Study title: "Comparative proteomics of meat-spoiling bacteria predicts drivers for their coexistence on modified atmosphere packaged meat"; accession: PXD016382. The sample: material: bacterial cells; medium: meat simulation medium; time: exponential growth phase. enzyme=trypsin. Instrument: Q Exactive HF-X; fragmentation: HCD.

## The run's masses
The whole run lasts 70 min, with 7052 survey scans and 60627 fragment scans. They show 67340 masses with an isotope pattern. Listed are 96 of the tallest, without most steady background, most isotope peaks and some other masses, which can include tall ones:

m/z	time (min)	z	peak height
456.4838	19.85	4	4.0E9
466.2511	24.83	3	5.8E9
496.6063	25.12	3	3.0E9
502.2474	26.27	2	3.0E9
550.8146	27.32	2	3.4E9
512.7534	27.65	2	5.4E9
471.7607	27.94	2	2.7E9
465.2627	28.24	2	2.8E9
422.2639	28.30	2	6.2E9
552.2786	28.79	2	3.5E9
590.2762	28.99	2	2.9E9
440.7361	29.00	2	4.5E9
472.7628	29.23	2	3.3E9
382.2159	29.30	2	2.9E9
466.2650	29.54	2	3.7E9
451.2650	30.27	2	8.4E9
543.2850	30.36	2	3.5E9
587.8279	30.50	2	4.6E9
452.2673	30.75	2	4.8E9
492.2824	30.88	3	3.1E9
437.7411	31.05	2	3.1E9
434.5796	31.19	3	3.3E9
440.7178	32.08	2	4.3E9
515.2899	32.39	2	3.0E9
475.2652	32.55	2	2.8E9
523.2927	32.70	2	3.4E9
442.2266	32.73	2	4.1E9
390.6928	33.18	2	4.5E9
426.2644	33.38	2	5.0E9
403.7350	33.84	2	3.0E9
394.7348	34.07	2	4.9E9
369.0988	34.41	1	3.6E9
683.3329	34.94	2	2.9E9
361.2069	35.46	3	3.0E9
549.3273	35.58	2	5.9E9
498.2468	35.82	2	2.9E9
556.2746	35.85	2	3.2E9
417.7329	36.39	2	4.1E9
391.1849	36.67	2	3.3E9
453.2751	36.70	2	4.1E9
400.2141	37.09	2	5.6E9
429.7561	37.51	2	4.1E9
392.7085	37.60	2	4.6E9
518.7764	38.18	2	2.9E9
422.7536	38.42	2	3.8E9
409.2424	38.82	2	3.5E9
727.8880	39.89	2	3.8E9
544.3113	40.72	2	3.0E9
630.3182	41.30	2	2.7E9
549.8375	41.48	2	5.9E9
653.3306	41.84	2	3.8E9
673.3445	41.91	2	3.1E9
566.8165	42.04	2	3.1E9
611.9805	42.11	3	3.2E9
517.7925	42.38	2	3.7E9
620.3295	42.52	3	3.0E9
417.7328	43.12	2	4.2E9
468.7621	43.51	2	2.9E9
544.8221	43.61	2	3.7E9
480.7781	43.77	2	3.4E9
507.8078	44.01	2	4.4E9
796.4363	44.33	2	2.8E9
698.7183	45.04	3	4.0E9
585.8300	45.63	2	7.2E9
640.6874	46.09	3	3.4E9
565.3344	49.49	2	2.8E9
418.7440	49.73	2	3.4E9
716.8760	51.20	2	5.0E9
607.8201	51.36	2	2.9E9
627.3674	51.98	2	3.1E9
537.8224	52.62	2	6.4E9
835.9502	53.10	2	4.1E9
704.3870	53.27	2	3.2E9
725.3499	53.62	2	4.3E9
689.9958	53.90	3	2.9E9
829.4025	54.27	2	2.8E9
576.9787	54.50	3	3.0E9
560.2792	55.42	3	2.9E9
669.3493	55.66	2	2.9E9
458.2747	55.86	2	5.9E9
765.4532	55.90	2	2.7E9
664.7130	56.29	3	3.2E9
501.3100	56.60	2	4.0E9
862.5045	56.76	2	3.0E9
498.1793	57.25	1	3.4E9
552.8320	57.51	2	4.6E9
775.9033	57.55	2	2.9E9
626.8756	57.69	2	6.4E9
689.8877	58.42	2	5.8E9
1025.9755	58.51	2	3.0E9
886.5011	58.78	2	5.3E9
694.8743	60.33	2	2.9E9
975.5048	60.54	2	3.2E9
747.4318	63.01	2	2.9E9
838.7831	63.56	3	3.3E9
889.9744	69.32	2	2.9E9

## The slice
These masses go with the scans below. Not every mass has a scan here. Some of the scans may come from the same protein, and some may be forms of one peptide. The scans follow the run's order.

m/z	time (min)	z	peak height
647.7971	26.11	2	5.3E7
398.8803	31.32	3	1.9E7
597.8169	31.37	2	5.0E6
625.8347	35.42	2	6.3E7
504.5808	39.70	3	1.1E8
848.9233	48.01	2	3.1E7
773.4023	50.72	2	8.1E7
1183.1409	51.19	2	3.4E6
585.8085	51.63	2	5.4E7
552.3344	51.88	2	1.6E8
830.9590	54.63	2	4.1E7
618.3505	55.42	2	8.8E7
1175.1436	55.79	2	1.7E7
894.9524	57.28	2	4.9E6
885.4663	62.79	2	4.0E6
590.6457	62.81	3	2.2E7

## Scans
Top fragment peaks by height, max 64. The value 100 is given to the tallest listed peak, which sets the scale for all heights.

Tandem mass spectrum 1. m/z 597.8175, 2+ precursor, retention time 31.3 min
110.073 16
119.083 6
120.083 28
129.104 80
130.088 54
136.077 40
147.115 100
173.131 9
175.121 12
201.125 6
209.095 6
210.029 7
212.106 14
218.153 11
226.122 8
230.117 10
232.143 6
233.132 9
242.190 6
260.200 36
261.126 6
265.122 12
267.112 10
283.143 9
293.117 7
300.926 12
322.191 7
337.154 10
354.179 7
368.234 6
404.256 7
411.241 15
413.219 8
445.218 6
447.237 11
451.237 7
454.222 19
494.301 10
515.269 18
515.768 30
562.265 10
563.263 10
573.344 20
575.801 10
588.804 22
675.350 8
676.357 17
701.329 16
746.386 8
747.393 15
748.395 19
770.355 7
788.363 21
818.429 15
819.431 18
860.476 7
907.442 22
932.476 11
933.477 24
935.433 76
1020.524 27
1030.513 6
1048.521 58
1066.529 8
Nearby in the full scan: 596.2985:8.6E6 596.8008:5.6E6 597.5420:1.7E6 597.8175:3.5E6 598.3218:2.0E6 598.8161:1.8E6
ID: TQERGESFLK - firm, 99%
Peak annotations:
110.073 16 ?
119.083 6 ?
120.083 28 Imm-F
129.104 80 y1-H2O
130.088 54 y1-NH3
136.077 40 ?
147.115 100 y1
173.131 9 ?
175.121 12 ?
201.125 6 ?
209.095 6 ?
210.029 7 ?
212.106 14 b2-H2O
218.153 11 ?
226.122 8 ?
230.117 10 b2
232.143 6 ?
233.132 9 ?
242.190 6 y2-H2O
260.200 36 y2
261.126 6 ?
265.122 12 ?
267.112 10 ?
283.143 9 ?
293.117 7 ?
300.926 12 ?
322.191 7 ?
337.154 10 ?
354.179 7 ?
368.234 6 ?
404.256 7 ?
411.241 15 ?
413.219 8 ?
445.218 6 ?
447.237 11 ?
451.237 7 ?
454.222 19 ?
494.301 10 y4
515.269 18 b4
515.768 30 ?
562.265 10 ?
563.263 10 ?
573.344 20 ?
575.801 10 ?
588.804 22 ?
675.350 8 ?
676.357 17 ?
701.329 16 b6
746.386 8 ?
747.393 15 ?
748.395 19 ?
770.355 7 b7-H2O
788.363 21 b7
818.429 15 ?
819.431 18 ?
860.476 7 ?
907.442 22 a8
932.476 11 ?
933.477 24 ?
935.433 76 b8
1020.524 27 a9
1030.513 6 b9-H2O
1048.521 58 b9
1066.529 8 ?
Looks chimeric with: YPNAAIDSQGR, 2+, precursor 596.30. Ions: 175.12: y1 | 232.14: y2 | 261.13: b2 | 447.24: y4 | 562.27: y5 | 675.35: y6 | 746.39: y7

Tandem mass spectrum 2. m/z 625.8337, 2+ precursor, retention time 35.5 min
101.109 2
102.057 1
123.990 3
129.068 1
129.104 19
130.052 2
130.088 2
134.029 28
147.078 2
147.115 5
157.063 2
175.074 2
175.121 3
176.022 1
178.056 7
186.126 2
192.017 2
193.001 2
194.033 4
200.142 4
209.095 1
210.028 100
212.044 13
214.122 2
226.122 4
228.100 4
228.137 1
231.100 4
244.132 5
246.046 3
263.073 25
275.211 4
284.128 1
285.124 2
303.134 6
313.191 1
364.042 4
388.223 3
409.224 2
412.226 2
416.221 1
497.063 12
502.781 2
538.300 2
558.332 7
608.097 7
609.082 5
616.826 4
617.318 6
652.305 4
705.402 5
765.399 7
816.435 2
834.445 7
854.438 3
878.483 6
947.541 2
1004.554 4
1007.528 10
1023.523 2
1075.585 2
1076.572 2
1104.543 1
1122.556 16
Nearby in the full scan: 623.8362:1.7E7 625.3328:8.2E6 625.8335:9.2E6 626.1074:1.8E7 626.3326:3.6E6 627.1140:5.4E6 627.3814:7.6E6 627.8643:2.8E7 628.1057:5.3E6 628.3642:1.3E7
ID: SSAGIEFPADKK isolated at M+1 - firm, 99%
Peak annotations:
101.109 2 Imm-K
102.057 1 Imm-E
123.990 3 ?
129.068 1 ?
129.104 19 y1-H2O
130.052 2 ?
130.088 2 y1-NH3
134.029 28 ?
147.078 2 a2
147.115 5 y1
157.063 2 b2-H2O
175.074 2 b2
175.121 3 ?
176.022 1 ?
178.056 7 ?
186.126 2 ?
192.017 2 ?
193.001 2 ?
194.033 4 ?
200.142 4 ?
209.095 1 ?
210.028 100 ?
212.044 13 ?
214.122 2 ?
226.122 4 ?
228.100 4 b3-H2O
228.137 1 ?
231.100 4 ?
244.132 5 ?
246.046 3 ?
263.073 25 ?
275.211 4 y2
284.128 1 ?
285.124 2 b4-H2O
303.134 6 b4
313.191 1 ?
364.042 4 ?
388.223 3 a5
409.224 2 ?
412.226 2 ?
416.221 1 b5
497.063 12 ?
502.781 2 y9(2+)
538.300 2 y10(2+)
558.332 7 y5
608.097 7 ?
609.082 5 ?
616.826 4 ?
617.318 6 ?
652.305 4 ?
705.402 5 y6
765.399 7 ?
816.435 2 y7-H2O
834.445 7 y7
854.438 3 ?
878.483 6 ?
947.541 2 ?
1004.554 4 y9
1007.528 10 ?
1023.523 2 ?
1075.585 2 y10
1076.572 2 ?
1104.543 1 ?
1122.556 16 ?

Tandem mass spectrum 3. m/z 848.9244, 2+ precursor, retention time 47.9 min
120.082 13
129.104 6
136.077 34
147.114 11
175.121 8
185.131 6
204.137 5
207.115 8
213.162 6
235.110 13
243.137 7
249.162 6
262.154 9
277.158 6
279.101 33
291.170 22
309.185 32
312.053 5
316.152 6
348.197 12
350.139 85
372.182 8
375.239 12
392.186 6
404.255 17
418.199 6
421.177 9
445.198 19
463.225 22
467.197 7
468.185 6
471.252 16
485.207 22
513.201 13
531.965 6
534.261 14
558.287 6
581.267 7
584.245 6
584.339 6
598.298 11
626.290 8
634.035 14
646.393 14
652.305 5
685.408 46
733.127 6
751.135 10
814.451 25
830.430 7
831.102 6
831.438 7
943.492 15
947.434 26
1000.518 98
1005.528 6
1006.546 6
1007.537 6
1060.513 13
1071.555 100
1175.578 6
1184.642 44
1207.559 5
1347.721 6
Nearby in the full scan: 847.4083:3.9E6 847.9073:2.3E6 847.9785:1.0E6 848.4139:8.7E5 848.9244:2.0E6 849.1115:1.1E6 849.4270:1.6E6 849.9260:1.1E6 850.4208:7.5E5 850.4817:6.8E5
ID: YDAYLAGEEPNVLSR - firm, 99%
Peak annotations:
120.082 13 ?
129.104 6 ?
136.077 34 Imm-Y
147.114 11 ?
175.121 8 y1
185.131 6 internal LA
204.137 5 ?
207.115 8 internal AY-CO
213.162 6 internal VL
235.110 13 internal AY
243.137 7 ?
249.162 6 internal YL-CO
262.154 9 y2
277.158 6 internal YL
279.101 33 b2
291.170 22 ?
309.185 32 ?
312.053 5 ?
316.152 6 ?
348.197 12 internal AYL
350.139 85 b3
372.182 8 ?
375.239 12 y3
392.186 6 ?
404.255 17 ?
418.199 6 ?
421.177 9 ?
445.198 19 ?
463.225 22 internal DAYL
467.197 7 ?
468.185 6 ?
471.252 16 ?
485.207 22 a4
513.201 13 b4
531.965 6 ?
534.261 14 ?
558.287 6 ?
581.267 7 ?
584.245 6 ?
584.339 6 ?
598.298 11 a5
626.290 8 b5
634.035 14 ?
646.393 14 ?
652.305 5 ?
685.408 46 y6
733.127 6 ?
751.135 10 ?
814.451 25 y7
830.430 7 ?
831.102 6 ?
831.438 7 ?
943.492 15 y8
947.434 26 ?
1000.518 98 y9
1005.528 6 ?
1006.546 6 ?
1007.537 6 ?
1060.513 13 ?
1071.555 100 y10
1175.578 6 ?
1184.642 44 y11
1207.559 5 ?
1347.721 6 ?

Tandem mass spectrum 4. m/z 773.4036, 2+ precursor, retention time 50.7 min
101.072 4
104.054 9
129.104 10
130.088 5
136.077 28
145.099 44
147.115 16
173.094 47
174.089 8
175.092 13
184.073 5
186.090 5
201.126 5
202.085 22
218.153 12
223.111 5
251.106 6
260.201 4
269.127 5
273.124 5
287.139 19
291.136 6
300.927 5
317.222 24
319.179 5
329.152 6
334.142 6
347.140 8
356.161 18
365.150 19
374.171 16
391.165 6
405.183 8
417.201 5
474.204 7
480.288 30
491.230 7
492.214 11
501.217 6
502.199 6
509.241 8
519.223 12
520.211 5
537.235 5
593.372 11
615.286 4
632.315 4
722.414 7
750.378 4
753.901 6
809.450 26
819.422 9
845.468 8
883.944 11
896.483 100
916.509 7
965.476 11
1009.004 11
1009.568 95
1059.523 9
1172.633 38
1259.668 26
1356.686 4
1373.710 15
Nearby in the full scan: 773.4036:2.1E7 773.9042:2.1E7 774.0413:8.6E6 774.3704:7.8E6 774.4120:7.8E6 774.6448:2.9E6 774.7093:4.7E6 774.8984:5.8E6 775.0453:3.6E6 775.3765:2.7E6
ID: TANSYLSSEIYGLK - firm, 99%
Peak annotations:
101.072 4 ?
104.054 9 ?
129.104 10 y1-H2O
130.088 5 y1-NH3
136.077 28 Imm-Y
145.099 44 a2
147.115 16 y1
173.094 47 b2
174.089 8 internal NS-CO
175.092 13 ?
184.073 5 internal NS-H2O
186.090 5 internal AN
201.126 5 internal LS
202.085 22 internal NS
218.153 12 ?
223.111 5 internal SY-CO
251.106 6 internal SY
260.201 4 y2
269.127 5 b3-H2O
273.124 5 internal ANS
287.139 19 b3
291.136 6 ?
300.927 5 ?
317.222 24 y3
319.179 5 ?
329.152 6 ?
334.142 6 ?
347.140 8 internal NSY-H2O
356.161 18 b4-H2O
365.150 19 internal NSY
374.171 16 b4
391.165 6 ?
405.183 8 ?
417.201 5 internal LSSE
474.204 7 ?
480.288 30 y4
491.230 7 ?
492.214 11 ?
501.217 6 ?
502.199 6 ?
509.241 8 a5
519.223 12 b5-H2O
520.211 5 b5-NH3
537.235 5 b5
593.372 11 y5
615.286 4 ?
632.315 4 b6-H2O
722.414 7 y6
750.378 4 ?
753.901 6 ?
809.450 26 y7
819.422 9 ?
845.468 8 ?
883.944 11 ?
896.483 100 y8
916.509 7 ?
965.476 11 ?
1009.004 11 ?
1009.568 95 y9
1059.523 9 ?
1172.633 38 y10
1259.668 26 y11
1356.686 4 y12-NH3
1373.710 15 y12

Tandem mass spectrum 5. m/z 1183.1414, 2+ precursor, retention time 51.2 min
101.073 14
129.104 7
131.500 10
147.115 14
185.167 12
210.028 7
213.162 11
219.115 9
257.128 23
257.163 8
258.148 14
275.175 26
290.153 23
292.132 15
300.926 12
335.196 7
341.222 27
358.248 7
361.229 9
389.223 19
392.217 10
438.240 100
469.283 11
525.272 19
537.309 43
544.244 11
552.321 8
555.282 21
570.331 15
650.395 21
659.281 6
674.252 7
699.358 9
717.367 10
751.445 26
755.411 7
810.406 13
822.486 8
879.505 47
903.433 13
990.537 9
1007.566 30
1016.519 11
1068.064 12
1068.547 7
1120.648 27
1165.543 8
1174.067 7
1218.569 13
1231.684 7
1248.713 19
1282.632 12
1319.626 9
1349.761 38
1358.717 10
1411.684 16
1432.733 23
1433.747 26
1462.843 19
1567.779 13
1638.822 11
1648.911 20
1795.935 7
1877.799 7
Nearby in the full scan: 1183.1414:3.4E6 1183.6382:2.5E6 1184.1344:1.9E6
ID: VIQQTM[Oxidation]GELTQLQGATLVYQK - firm, 99%
Peak annotations:
101.073 14 Imm-Q
129.104 7 y1-H2O
131.500 10 ?
147.115 14 y1
185.167 12 a2
210.028 7 ?
213.162 11 b2
219.115 9 ?
257.128 23 internal QQ
257.163 8 y2-H2O
258.148 14 y2-NH3
275.175 26 y2
290.153 23 ?
292.132 15 internal YQ
300.926 12 ?
335.196 7 ?
341.222 27 b3
358.248 7 ?
361.229 9 ?
389.223 19 ?
392.217 10 ?
438.240 100 y3
469.283 11 b4
525.272 19 ?
537.309 43 y4
544.244 11 ?
552.321 8 b5-H2O
555.282 21 ?
570.331 15 b5
650.395 21 y5
659.281 6 ?
674.252 7 ?
699.358 9 b6-H2O
717.367 10 b6
751.445 26 y6
755.411 7 ?
810.406 13 ?
822.486 8 y7
879.505 47 y8
903.433 13 b8
990.537 9 y9-NH3
1007.566 30 y9
1016.519 11 b9
1068.064 12 y19-H2O(2+)
1068.547 7 y19-NH3(2+)
1120.648 27 y10
1165.543 8 ?
1174.067 7 ?
1218.569 13 ?
1231.684 7 y11-NH3
1248.713 19 y11
1282.632 12 ?
1319.626 9 ?
1349.761 38 y12
1358.717 10 b12
1411.684 16 ?
1432.733 23 ?
1433.747 26 ?
1462.843 19 y13
1567.779 13 ?
1638.822 11 ?
1648.911 20 y15
1795.935 7 y16
1877.799 7 ?

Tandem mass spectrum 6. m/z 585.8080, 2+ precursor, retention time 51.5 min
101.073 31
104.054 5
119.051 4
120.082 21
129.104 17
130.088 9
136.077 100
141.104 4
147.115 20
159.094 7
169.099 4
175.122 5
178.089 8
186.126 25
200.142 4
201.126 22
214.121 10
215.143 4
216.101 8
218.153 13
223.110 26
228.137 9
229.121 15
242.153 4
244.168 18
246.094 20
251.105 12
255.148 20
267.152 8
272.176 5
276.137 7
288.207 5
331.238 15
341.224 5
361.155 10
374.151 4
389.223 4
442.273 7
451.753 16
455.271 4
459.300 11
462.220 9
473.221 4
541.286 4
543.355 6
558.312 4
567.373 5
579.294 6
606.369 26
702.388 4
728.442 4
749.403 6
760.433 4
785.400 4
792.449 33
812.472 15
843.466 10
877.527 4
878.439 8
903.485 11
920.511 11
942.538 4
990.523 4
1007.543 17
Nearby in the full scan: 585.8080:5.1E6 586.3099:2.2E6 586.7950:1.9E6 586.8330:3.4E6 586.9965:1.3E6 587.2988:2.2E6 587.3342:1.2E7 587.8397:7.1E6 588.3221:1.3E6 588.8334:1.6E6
ID: YSQWFQLAK - firm, 99%
Peak annotations:
101.073 31 Imm-Q
104.054 5 ?
119.051 4 ?
120.082 21 Imm-F
129.104 17 y1-H2O
130.088 9 y1-NH3
136.077 100 Imm-Y
141.104 4 ?
147.115 20 y1
159.094 7 Imm-W
169.099 4 ?
175.122 5 ?
178.089 8 ?
186.126 25 ?
200.142 4 y2-H2O
201.126 22 y2-NH3
214.121 10 ?
215.143 4 ?
216.101 8 internal SQ
218.153 13 y2
223.110 26 a2
228.137 9 ?
229.121 15 ?
242.153 4 internal QL
244.168 18 ?
246.094 20 ?
251.105 12 b2
255.148 20 ?
267.152 8 ?
272.176 5 ?
276.137 7 internal FQ
288.207 5 ?
331.238 15 y3
341.224 5 ?
361.155 10 b3-H2O
374.151 4 ?
389.223 4 internal FQL
442.273 7 y4-NH3
451.753 16 ?
455.271 4 ?
459.300 11 y4
462.220 9 internal QWF
473.221 4 ?
541.286 4 ?
543.355 6 ?
558.312 4 ?
567.373 5 ?
579.294 6 ?
606.369 26 y5
702.388 4 ?
728.442 4 ?
749.403 6 ?
760.433 4 ?
785.400 4 ?
792.449 33 y6
812.472 15 ?
843.466 10 ?
877.527 4 ?
878.439 8 ?
903.485 11 y7-NH3
920.511 11 y7
942.538 4 ?
990.523 4 y8-NH3
1007.543 17 y8

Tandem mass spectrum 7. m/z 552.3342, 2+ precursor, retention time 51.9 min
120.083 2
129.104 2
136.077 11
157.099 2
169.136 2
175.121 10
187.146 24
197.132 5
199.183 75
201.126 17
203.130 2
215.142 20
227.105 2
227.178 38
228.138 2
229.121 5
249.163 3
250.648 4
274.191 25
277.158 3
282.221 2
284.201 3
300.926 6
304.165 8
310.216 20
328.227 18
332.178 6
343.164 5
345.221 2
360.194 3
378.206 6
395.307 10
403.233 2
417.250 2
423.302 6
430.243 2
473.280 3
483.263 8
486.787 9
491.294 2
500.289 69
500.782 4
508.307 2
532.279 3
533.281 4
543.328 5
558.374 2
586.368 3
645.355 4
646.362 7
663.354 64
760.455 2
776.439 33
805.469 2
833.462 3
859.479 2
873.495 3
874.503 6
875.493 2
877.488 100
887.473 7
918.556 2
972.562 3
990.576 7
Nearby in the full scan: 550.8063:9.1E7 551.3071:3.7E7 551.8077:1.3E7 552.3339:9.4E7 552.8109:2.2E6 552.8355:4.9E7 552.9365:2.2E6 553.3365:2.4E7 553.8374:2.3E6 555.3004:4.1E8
ID: LLTLYPEVR - firm, 99%
Peak annotations:
120.083 2 ?
129.104 2 ?
136.077 11 Imm-Y
157.099 2 ?
169.136 2 ?
175.121 10 y1
187.146 24 internal LT-CO
197.132 5 internal LT-H2O
199.183 75 a2
201.126 17 internal EV-CO
203.130 2 ?
215.142 20 internal LT
227.105 2 internal PE
227.178 38 b2
228.138 2 ?
229.121 5 internal EV
249.163 3 internal LY-CO
250.648 4 y4(2+)
274.191 25 y2
277.158 3 internal LY
282.221 2 ?
284.201 3 ?
300.926 6 ?
304.165 8 ?
310.216 20 b3-H2O
328.227 18 b3
332.178 6 y5(2+)
343.164 5 ?
345.221 2 ?
360.194 3 internal TLY-H2O
378.206 6 internal TLY
395.307 10 ?
403.233 2 y3
417.250 2 ?
423.302 6 b4-H2O
430.243 2 y7-H2O(2+)
473.280 3 ?
483.263 8 y4-NH3
486.787 9 y8-H2O(2+)
491.294 2 internal LTLY
500.289 69 y4
500.782 4 ?
508.307 2 ?
532.279 3 ?
533.281 4 ?
543.328 5 parent-H2O(2+)
558.374 2 ?
586.368 3 b5-H2O
645.355 4 ?
646.362 7 ?
663.354 64 y5
760.455 2 ?
776.439 33 y6
805.469 2 ?
833.462 3 ?
859.479 2 y7-H2O
873.495 3 ?
874.503 6 ?
875.493 2 ?
877.488 100 y7
887.473 7 ?
918.556 2 ?
972.562 3 y8-H2O
990.576 7 y8

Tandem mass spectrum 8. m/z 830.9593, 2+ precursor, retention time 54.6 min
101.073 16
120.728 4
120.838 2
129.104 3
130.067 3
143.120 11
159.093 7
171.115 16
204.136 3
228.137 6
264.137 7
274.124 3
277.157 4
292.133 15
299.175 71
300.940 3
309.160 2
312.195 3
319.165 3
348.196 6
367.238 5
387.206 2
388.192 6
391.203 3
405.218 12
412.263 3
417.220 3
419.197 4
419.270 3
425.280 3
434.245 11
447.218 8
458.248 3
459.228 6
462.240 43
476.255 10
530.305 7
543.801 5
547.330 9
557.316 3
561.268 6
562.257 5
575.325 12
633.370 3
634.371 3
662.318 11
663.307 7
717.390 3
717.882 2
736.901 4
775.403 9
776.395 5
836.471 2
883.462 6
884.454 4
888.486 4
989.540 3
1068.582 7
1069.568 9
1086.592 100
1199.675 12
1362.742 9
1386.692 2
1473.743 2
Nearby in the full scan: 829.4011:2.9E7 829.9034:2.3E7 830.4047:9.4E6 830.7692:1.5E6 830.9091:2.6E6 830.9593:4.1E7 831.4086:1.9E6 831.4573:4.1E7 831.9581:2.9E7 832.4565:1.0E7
ID: AVQYLPTLLTNGADGK - firm, 99%
Peak annotations:
101.073 16 Imm-Q
120.728 4 ?
120.838 2 ?
129.104 3 y1-H2O
130.067 3 ?
143.120 11 a2
159.093 7 ?
171.115 16 b2
204.136 3 y2
228.137 6 internal VQ
264.137 7 internal QY-CO
274.124 3 ?
277.157 4 internal YL
292.133 15 internal QY
299.175 71 b3
300.940 3 ?
309.160 2 ?
312.195 3 internal LPT
319.165 3 y3
348.196 6 ?
367.238 5 ?
387.206 2 ?
388.192 6 ?
391.203 3 internal VQY
405.218 12 internal QYL
412.263 3 ?
417.220 3 ?
419.197 4 ?
419.270 3 ?
425.280 3 internal LPTL
434.245 11 a4
447.218 8 ?
458.248 3 ?
459.228 6 ?
462.240 43 b4
476.255 10 ?
530.305 7 ?
543.801 5 y11(2+)
547.330 9 a5
557.316 3 b5-H2O
561.268 6 y6
562.257 5 ?
575.325 12 b5
633.370 3 ?
634.371 3 ?
662.318 11 y7
663.307 7 ?
717.390 3 ?
717.882 2 ?
736.901 4 y14-H2O(2+)
775.403 9 y8
776.395 5 ?
836.471 2 ?
883.462 6 ?
884.454 4 ?
888.486 4 y9
989.540 3 y10
1068.582 7 y11-H2O
1069.568 9 y11-NH3
1086.592 100 y11
1199.675 12 y12
1362.742 9 y13
1386.692 2 ?
1473.743 2 ?

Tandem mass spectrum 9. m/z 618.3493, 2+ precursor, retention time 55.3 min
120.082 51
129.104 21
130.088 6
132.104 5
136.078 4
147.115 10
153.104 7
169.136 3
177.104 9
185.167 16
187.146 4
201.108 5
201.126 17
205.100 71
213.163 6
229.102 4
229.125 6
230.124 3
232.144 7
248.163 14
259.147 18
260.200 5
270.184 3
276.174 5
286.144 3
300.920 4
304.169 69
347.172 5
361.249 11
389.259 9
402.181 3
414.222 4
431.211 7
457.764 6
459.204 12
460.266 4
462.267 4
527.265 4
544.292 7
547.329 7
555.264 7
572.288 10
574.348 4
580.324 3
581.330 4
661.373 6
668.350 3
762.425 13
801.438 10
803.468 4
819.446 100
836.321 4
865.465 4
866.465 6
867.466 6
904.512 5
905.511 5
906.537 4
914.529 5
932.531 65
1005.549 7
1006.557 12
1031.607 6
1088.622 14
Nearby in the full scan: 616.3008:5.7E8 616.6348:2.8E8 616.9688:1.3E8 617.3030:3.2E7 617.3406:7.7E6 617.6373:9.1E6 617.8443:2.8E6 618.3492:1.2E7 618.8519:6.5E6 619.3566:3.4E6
ID: FGVIGTNWITK - firm, 99%
Peak annotations:
120.082 51 Imm-F
129.104 21 y1-H2O
130.088 6 y1-NH3
132.104 5 ?
136.078 4 ?
147.115 10 y1
153.104 7 ?
169.136 3 ?
177.104 9 a2
185.167 16 internal VI-CO
187.146 4 ?
201.108 5 ?
201.126 17 ?
205.100 71 b2
213.163 6 internal VI
229.102 4 ?
229.125 6 ?
230.124 3 ?
232.144 7 ?
248.163 14 y2
259.147 18 ?
260.200 5 ?
270.184 3 internal GVI
276.174 5 a3
286.144 3 ?
300.920 4 ?
304.169 69 b3
347.172 5 ?
361.249 11 y3
389.259 9 ?
402.181 3 internal TNW
414.222 4 internal NWI
431.211 7 ?
457.764 6 y8-H2O(2+)
459.204 12 internal GTNW
460.266 4 ?
462.267 4 ?
527.265 4 ?
544.292 7 ?
547.329 7 y4
555.264 7 ?
572.288 10 ?
574.348 4 ?
580.324 3 ?
581.330 4 ?
661.373 6 y5
668.350 3 ?
762.425 13 y6
801.438 10 y7-H2O
803.468 4 ?
819.446 100 y7
836.321 4 ?
865.465 4 ?
866.465 6 ?
867.466 6 ?
904.512 5 ?
905.511 5 ?
906.537 4 ?
914.529 5 y8-H2O
932.531 65 y8
1005.549 7 ?
1006.557 12 ?
1031.607 6 y9
1088.622 14 y10

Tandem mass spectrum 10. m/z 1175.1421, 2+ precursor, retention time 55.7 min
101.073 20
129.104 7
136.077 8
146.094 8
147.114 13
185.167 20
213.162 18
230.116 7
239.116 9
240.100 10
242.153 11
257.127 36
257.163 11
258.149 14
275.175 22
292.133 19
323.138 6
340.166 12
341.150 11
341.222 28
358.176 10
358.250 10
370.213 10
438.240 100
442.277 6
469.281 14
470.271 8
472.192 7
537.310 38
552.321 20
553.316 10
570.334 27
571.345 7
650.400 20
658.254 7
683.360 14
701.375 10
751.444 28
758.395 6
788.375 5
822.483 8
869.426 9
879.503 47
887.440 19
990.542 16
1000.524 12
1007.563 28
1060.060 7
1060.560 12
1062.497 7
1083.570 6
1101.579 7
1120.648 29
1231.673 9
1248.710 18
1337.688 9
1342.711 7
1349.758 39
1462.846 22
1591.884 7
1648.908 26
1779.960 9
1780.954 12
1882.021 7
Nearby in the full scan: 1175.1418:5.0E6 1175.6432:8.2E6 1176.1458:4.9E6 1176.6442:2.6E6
Relative to scan 5, the neutral mass is about 16.00 Da lighter. Recurring here: scan 5's y7, y8, y9, y10, y11, y12, y13 and y15. Shifted by that mass: that scan's b6 to 701.38, b8 to 887.44, b9 to 1000.52, b12 to 1342.71, y16 to 1779.96.
ID: VIQQTMGELTQLQGATLVYQK - firm, 99%
Peak annotations:
101.073 20 Imm-Q
129.104 7 y1-H2O
136.077 8 Imm-Y
146.094 8 ?
147.114 13 y1
185.167 20 a2
213.162 18 b2
230.116 7 internal QT
239.116 9 ?
240.100 10 ?
242.153 11 internal IQ
257.127 36 internal QQ
257.163 11 y2-H2O
258.149 14 y2-NH3
275.175 22 y2
292.133 19 internal YQ
323.138 6 ?
340.166 12 internal QQT-H2O
341.150 11 ?
341.222 28 b3
358.176 10 internal QQT
358.250 10 ?
370.213 10 internal IQQ
438.240 100 y3
442.277 6 ?
469.281 14 b4
470.271 8 ?
472.192 7 ?
537.310 38 y4
552.321 20 b5-H2O
553.316 10 ?
570.334 27 b5
571.345 7 ?
650.400 20 y5
658.254 7 ?
683.360 14 b6-H2O
701.375 10 b6
751.444 28 y6
758.395 6 b7
788.375 5 ?
822.483 8 y7
869.426 9 b8-H2O
879.503 47 y8
887.440 19 b8
990.542 16 y9-NH3
1000.524 12 b9
1007.563 28 y9
1060.060 7 y19-H2O(2+)
1060.560 12 y19-NH3(2+)
1062.497 7 ?
1083.570 6 b10-H2O
1101.579 7 b10
1120.648 29 y10
1231.673 9 y11-NH3
1248.710 18 y11
1337.688 9 ?
1342.711 7 b12
1349.758 39 y12
1462.846 22 y13
1591.884 7 y14
1648.908 26 y15
1779.960 9 y16
1780.954 12 y16 isotope
1882.021 7 ?

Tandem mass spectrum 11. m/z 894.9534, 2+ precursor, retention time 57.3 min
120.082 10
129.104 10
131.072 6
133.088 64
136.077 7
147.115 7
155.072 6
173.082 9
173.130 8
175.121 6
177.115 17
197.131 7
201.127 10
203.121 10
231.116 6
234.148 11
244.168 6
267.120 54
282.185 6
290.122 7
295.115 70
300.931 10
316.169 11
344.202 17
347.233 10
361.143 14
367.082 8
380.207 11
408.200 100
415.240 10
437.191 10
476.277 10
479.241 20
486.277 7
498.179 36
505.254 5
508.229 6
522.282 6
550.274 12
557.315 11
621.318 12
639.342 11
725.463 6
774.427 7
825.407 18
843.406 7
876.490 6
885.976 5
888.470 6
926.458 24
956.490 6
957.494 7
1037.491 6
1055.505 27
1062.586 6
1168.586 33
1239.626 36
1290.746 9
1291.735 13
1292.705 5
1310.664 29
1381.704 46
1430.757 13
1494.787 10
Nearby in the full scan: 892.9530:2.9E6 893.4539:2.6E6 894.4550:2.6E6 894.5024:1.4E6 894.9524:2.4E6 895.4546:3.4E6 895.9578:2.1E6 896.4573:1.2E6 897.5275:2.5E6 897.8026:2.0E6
ID: M[Oxidation]FIAAALETGEYELSK - fair, 65%; M[Oxidation]FIAAAIETGEYELSK - speculative, 35%
Peak annotations under the best match:
120.082 10 Imm-F
129.104 10 y1-H2O
131.072 6 ?
133.088 64 ?
136.077 7 Imm-Y
147.115 7 y1
155.072 6 ?
173.082 9 ?
173.130 8 internal LS-CO
175.121 6 ?
177.115 17 ?
197.131 7 ?
201.127 10 internal LS
203.121 10 ?
231.116 6 b2-CH4SO
234.148 11 y2
244.168 6 ?
267.120 54 a2
282.185 6 ?
290.122 7 ?
295.115 70 b2
300.931 10 ?
316.169 11 ?
344.202 17 b3-CH4SO
347.233 10 y3
361.143 14 ?
367.082 8 ?
380.207 11 a3
408.200 100 b3
415.240 10 b4-CH4SO
437.191 10 ?
476.277 10 y4
479.241 20 b4
486.277 7 b5-CH4SO
498.179 36 ?
505.254 5 ?
508.229 6 ?
522.282 6 a5
550.274 12 b5
557.315 11 b6-CH4SO
621.318 12 b6
639.342 11 y5
725.463 6 ?
774.427 7 ?
825.407 18 y7
843.406 7 ?
876.490 6 ?
885.976 5 ?
888.470 6 ?
926.458 24 y8
956.490 6 ?
957.494 7 ?
1037.491 6 y9-H2O
1055.505 27 y9
1062.586 6 ?
1168.586 33 y10
1239.626 36 y11
1290.746 9 ?
1291.735 13 ?
1292.705 5 ?
1310.664 29 y12
1381.704 46 y13
1430.757 13 ?
1494.787 10 y14

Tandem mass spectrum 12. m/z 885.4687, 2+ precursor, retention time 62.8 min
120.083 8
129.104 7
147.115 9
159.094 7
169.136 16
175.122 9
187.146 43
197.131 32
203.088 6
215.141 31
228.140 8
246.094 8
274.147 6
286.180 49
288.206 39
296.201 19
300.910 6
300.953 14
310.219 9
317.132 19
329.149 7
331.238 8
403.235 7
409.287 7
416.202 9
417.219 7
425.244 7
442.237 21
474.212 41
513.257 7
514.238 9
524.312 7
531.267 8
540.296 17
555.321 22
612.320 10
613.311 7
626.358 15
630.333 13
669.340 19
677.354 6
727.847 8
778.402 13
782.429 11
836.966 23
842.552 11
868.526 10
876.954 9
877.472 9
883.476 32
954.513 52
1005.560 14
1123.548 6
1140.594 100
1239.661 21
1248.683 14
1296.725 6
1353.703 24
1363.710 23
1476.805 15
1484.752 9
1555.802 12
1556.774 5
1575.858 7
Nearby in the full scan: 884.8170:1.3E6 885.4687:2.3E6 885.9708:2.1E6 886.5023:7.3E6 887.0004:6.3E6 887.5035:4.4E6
ID: TIAMNVWATIEHDLR - firm, 99%
Peak annotations:
120.083 8 ?
129.104 7 ?
147.115 9 ?
159.094 7 Imm-W
169.136 16 ?
175.122 9 y1
187.146 43 a2
197.131 32 b2-H2O
203.088 6 internal AM
215.141 31 b2
228.140 8 ?
246.094 8 internal MN
274.147 6 ?
286.180 49 b3
288.206 39 y2
296.201 19 ?
300.910 6 ?
300.953 14 ?
310.219 9 ?
317.132 19 internal AMN
329.149 7 ?
331.238 8 ?
403.235 7 y3
409.287 7 ?
416.202 9 internal AMNV
417.219 7 b4
425.244 7 ?
442.237 21 y7(2+)
474.212 41 ?
513.257 7 b5-H2O
514.238 9 b5-NH3
524.312 7 ?
531.267 8 b5
540.296 17 y4
555.321 22 ?
612.320 10 b6-H2O
613.311 7 b6-NH3
626.358 15 ?
630.333 13 b6
669.340 19 y5
677.354 6 y11(2+)
727.847 8 ?
778.402 13 y13(2+)
782.429 11 y6
836.966 23 ?
842.552 11 ?
868.526 10 ?
876.954 9 parent-NH3(2+)
877.472 9 ?
883.476 32 y7
954.513 52 y8
1005.560 14 ?
1123.548 6 ?
1140.594 100 y9
1239.661 21 y10
1248.683 14 ?
1296.725 6 ?
1353.703 24 y11
1363.710 23 ?
1476.805 15 ?
1484.752 9 y12
1555.802 12 y13
1556.774 5 ?
1575.858 7 ?

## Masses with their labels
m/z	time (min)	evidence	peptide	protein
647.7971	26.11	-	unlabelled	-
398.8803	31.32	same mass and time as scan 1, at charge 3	TQERGESFLK	Gfo/Idh/MocA family oxidoreductase (A0AB35G1F2)
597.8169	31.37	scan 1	TQERGESFLK	Gfo/Idh/MocA family oxidoreductase (A0AB35G1F2)
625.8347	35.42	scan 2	SSAGIEFPADKK isolated at M+1	Gfo/Idh/MocA family oxidoreductase (A0AB35G1F2)
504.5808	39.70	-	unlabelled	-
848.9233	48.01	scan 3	YDAYLAGEEPNVLSR	Gfo/Idh/MocA family oxidoreductase (A0AB35G1F2)
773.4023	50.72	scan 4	TANSYLSSEIYGLK	Gfo/Idh/MocA family oxidoreductase (A0AB35G1F2)
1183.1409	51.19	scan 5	VIQQTM[Oxidation]GELTQLQGATLVYQK	Gfo/Idh/MocA family oxidoreductase (A0AB35G1F2)
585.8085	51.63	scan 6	YSQWFQLAK	Gfo/Idh/MocA family oxidoreductase (A0AB35G1F2)
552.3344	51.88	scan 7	LLTLYPEVR	Gfo/Idh/MocA family oxidoreductase (A0AB35G1F2)
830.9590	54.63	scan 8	AVQYLPTLLTNGADGK	Gfo/Idh/MocA family oxidoreductase (A0AB35G1F2)
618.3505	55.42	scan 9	FGVIGTNWITK	Gfo/Idh/MocA family oxidoreductase (A0AB35G1F2)
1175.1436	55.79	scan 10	VIQQTMGELTQLQGATLVYQK	Gfo/Idh/MocA family oxidoreductase (A0AB35G1F2)
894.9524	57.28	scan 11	M[Oxidation]FIAAALETGEYELSK (I or L uncertain)	Gfo/Idh/MocA family oxidoreductase (A0AB35G1F2)
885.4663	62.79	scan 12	TIAMNVWATIEHDLR	GTP pyrophosphokinase family protein (A0AB35FXC3)
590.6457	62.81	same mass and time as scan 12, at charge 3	TIAMNVWATIEHDLR	GTP pyrophosphokinase family protein (A0AB35FXC3)

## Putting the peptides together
- Scans 1, 2, 3, 4, 5, 6, 7, 8, 9, 10 and 11: 10 peptides of Gfo/Idh/MocA family oxidoreductase (KII88_08820, A0AB35G1F2). These scans cover residues 4-30, 35-44, 109-117, 132-152, 157-171, 198-213, 232-245, 301-309 and 320-331 of its 333 residues.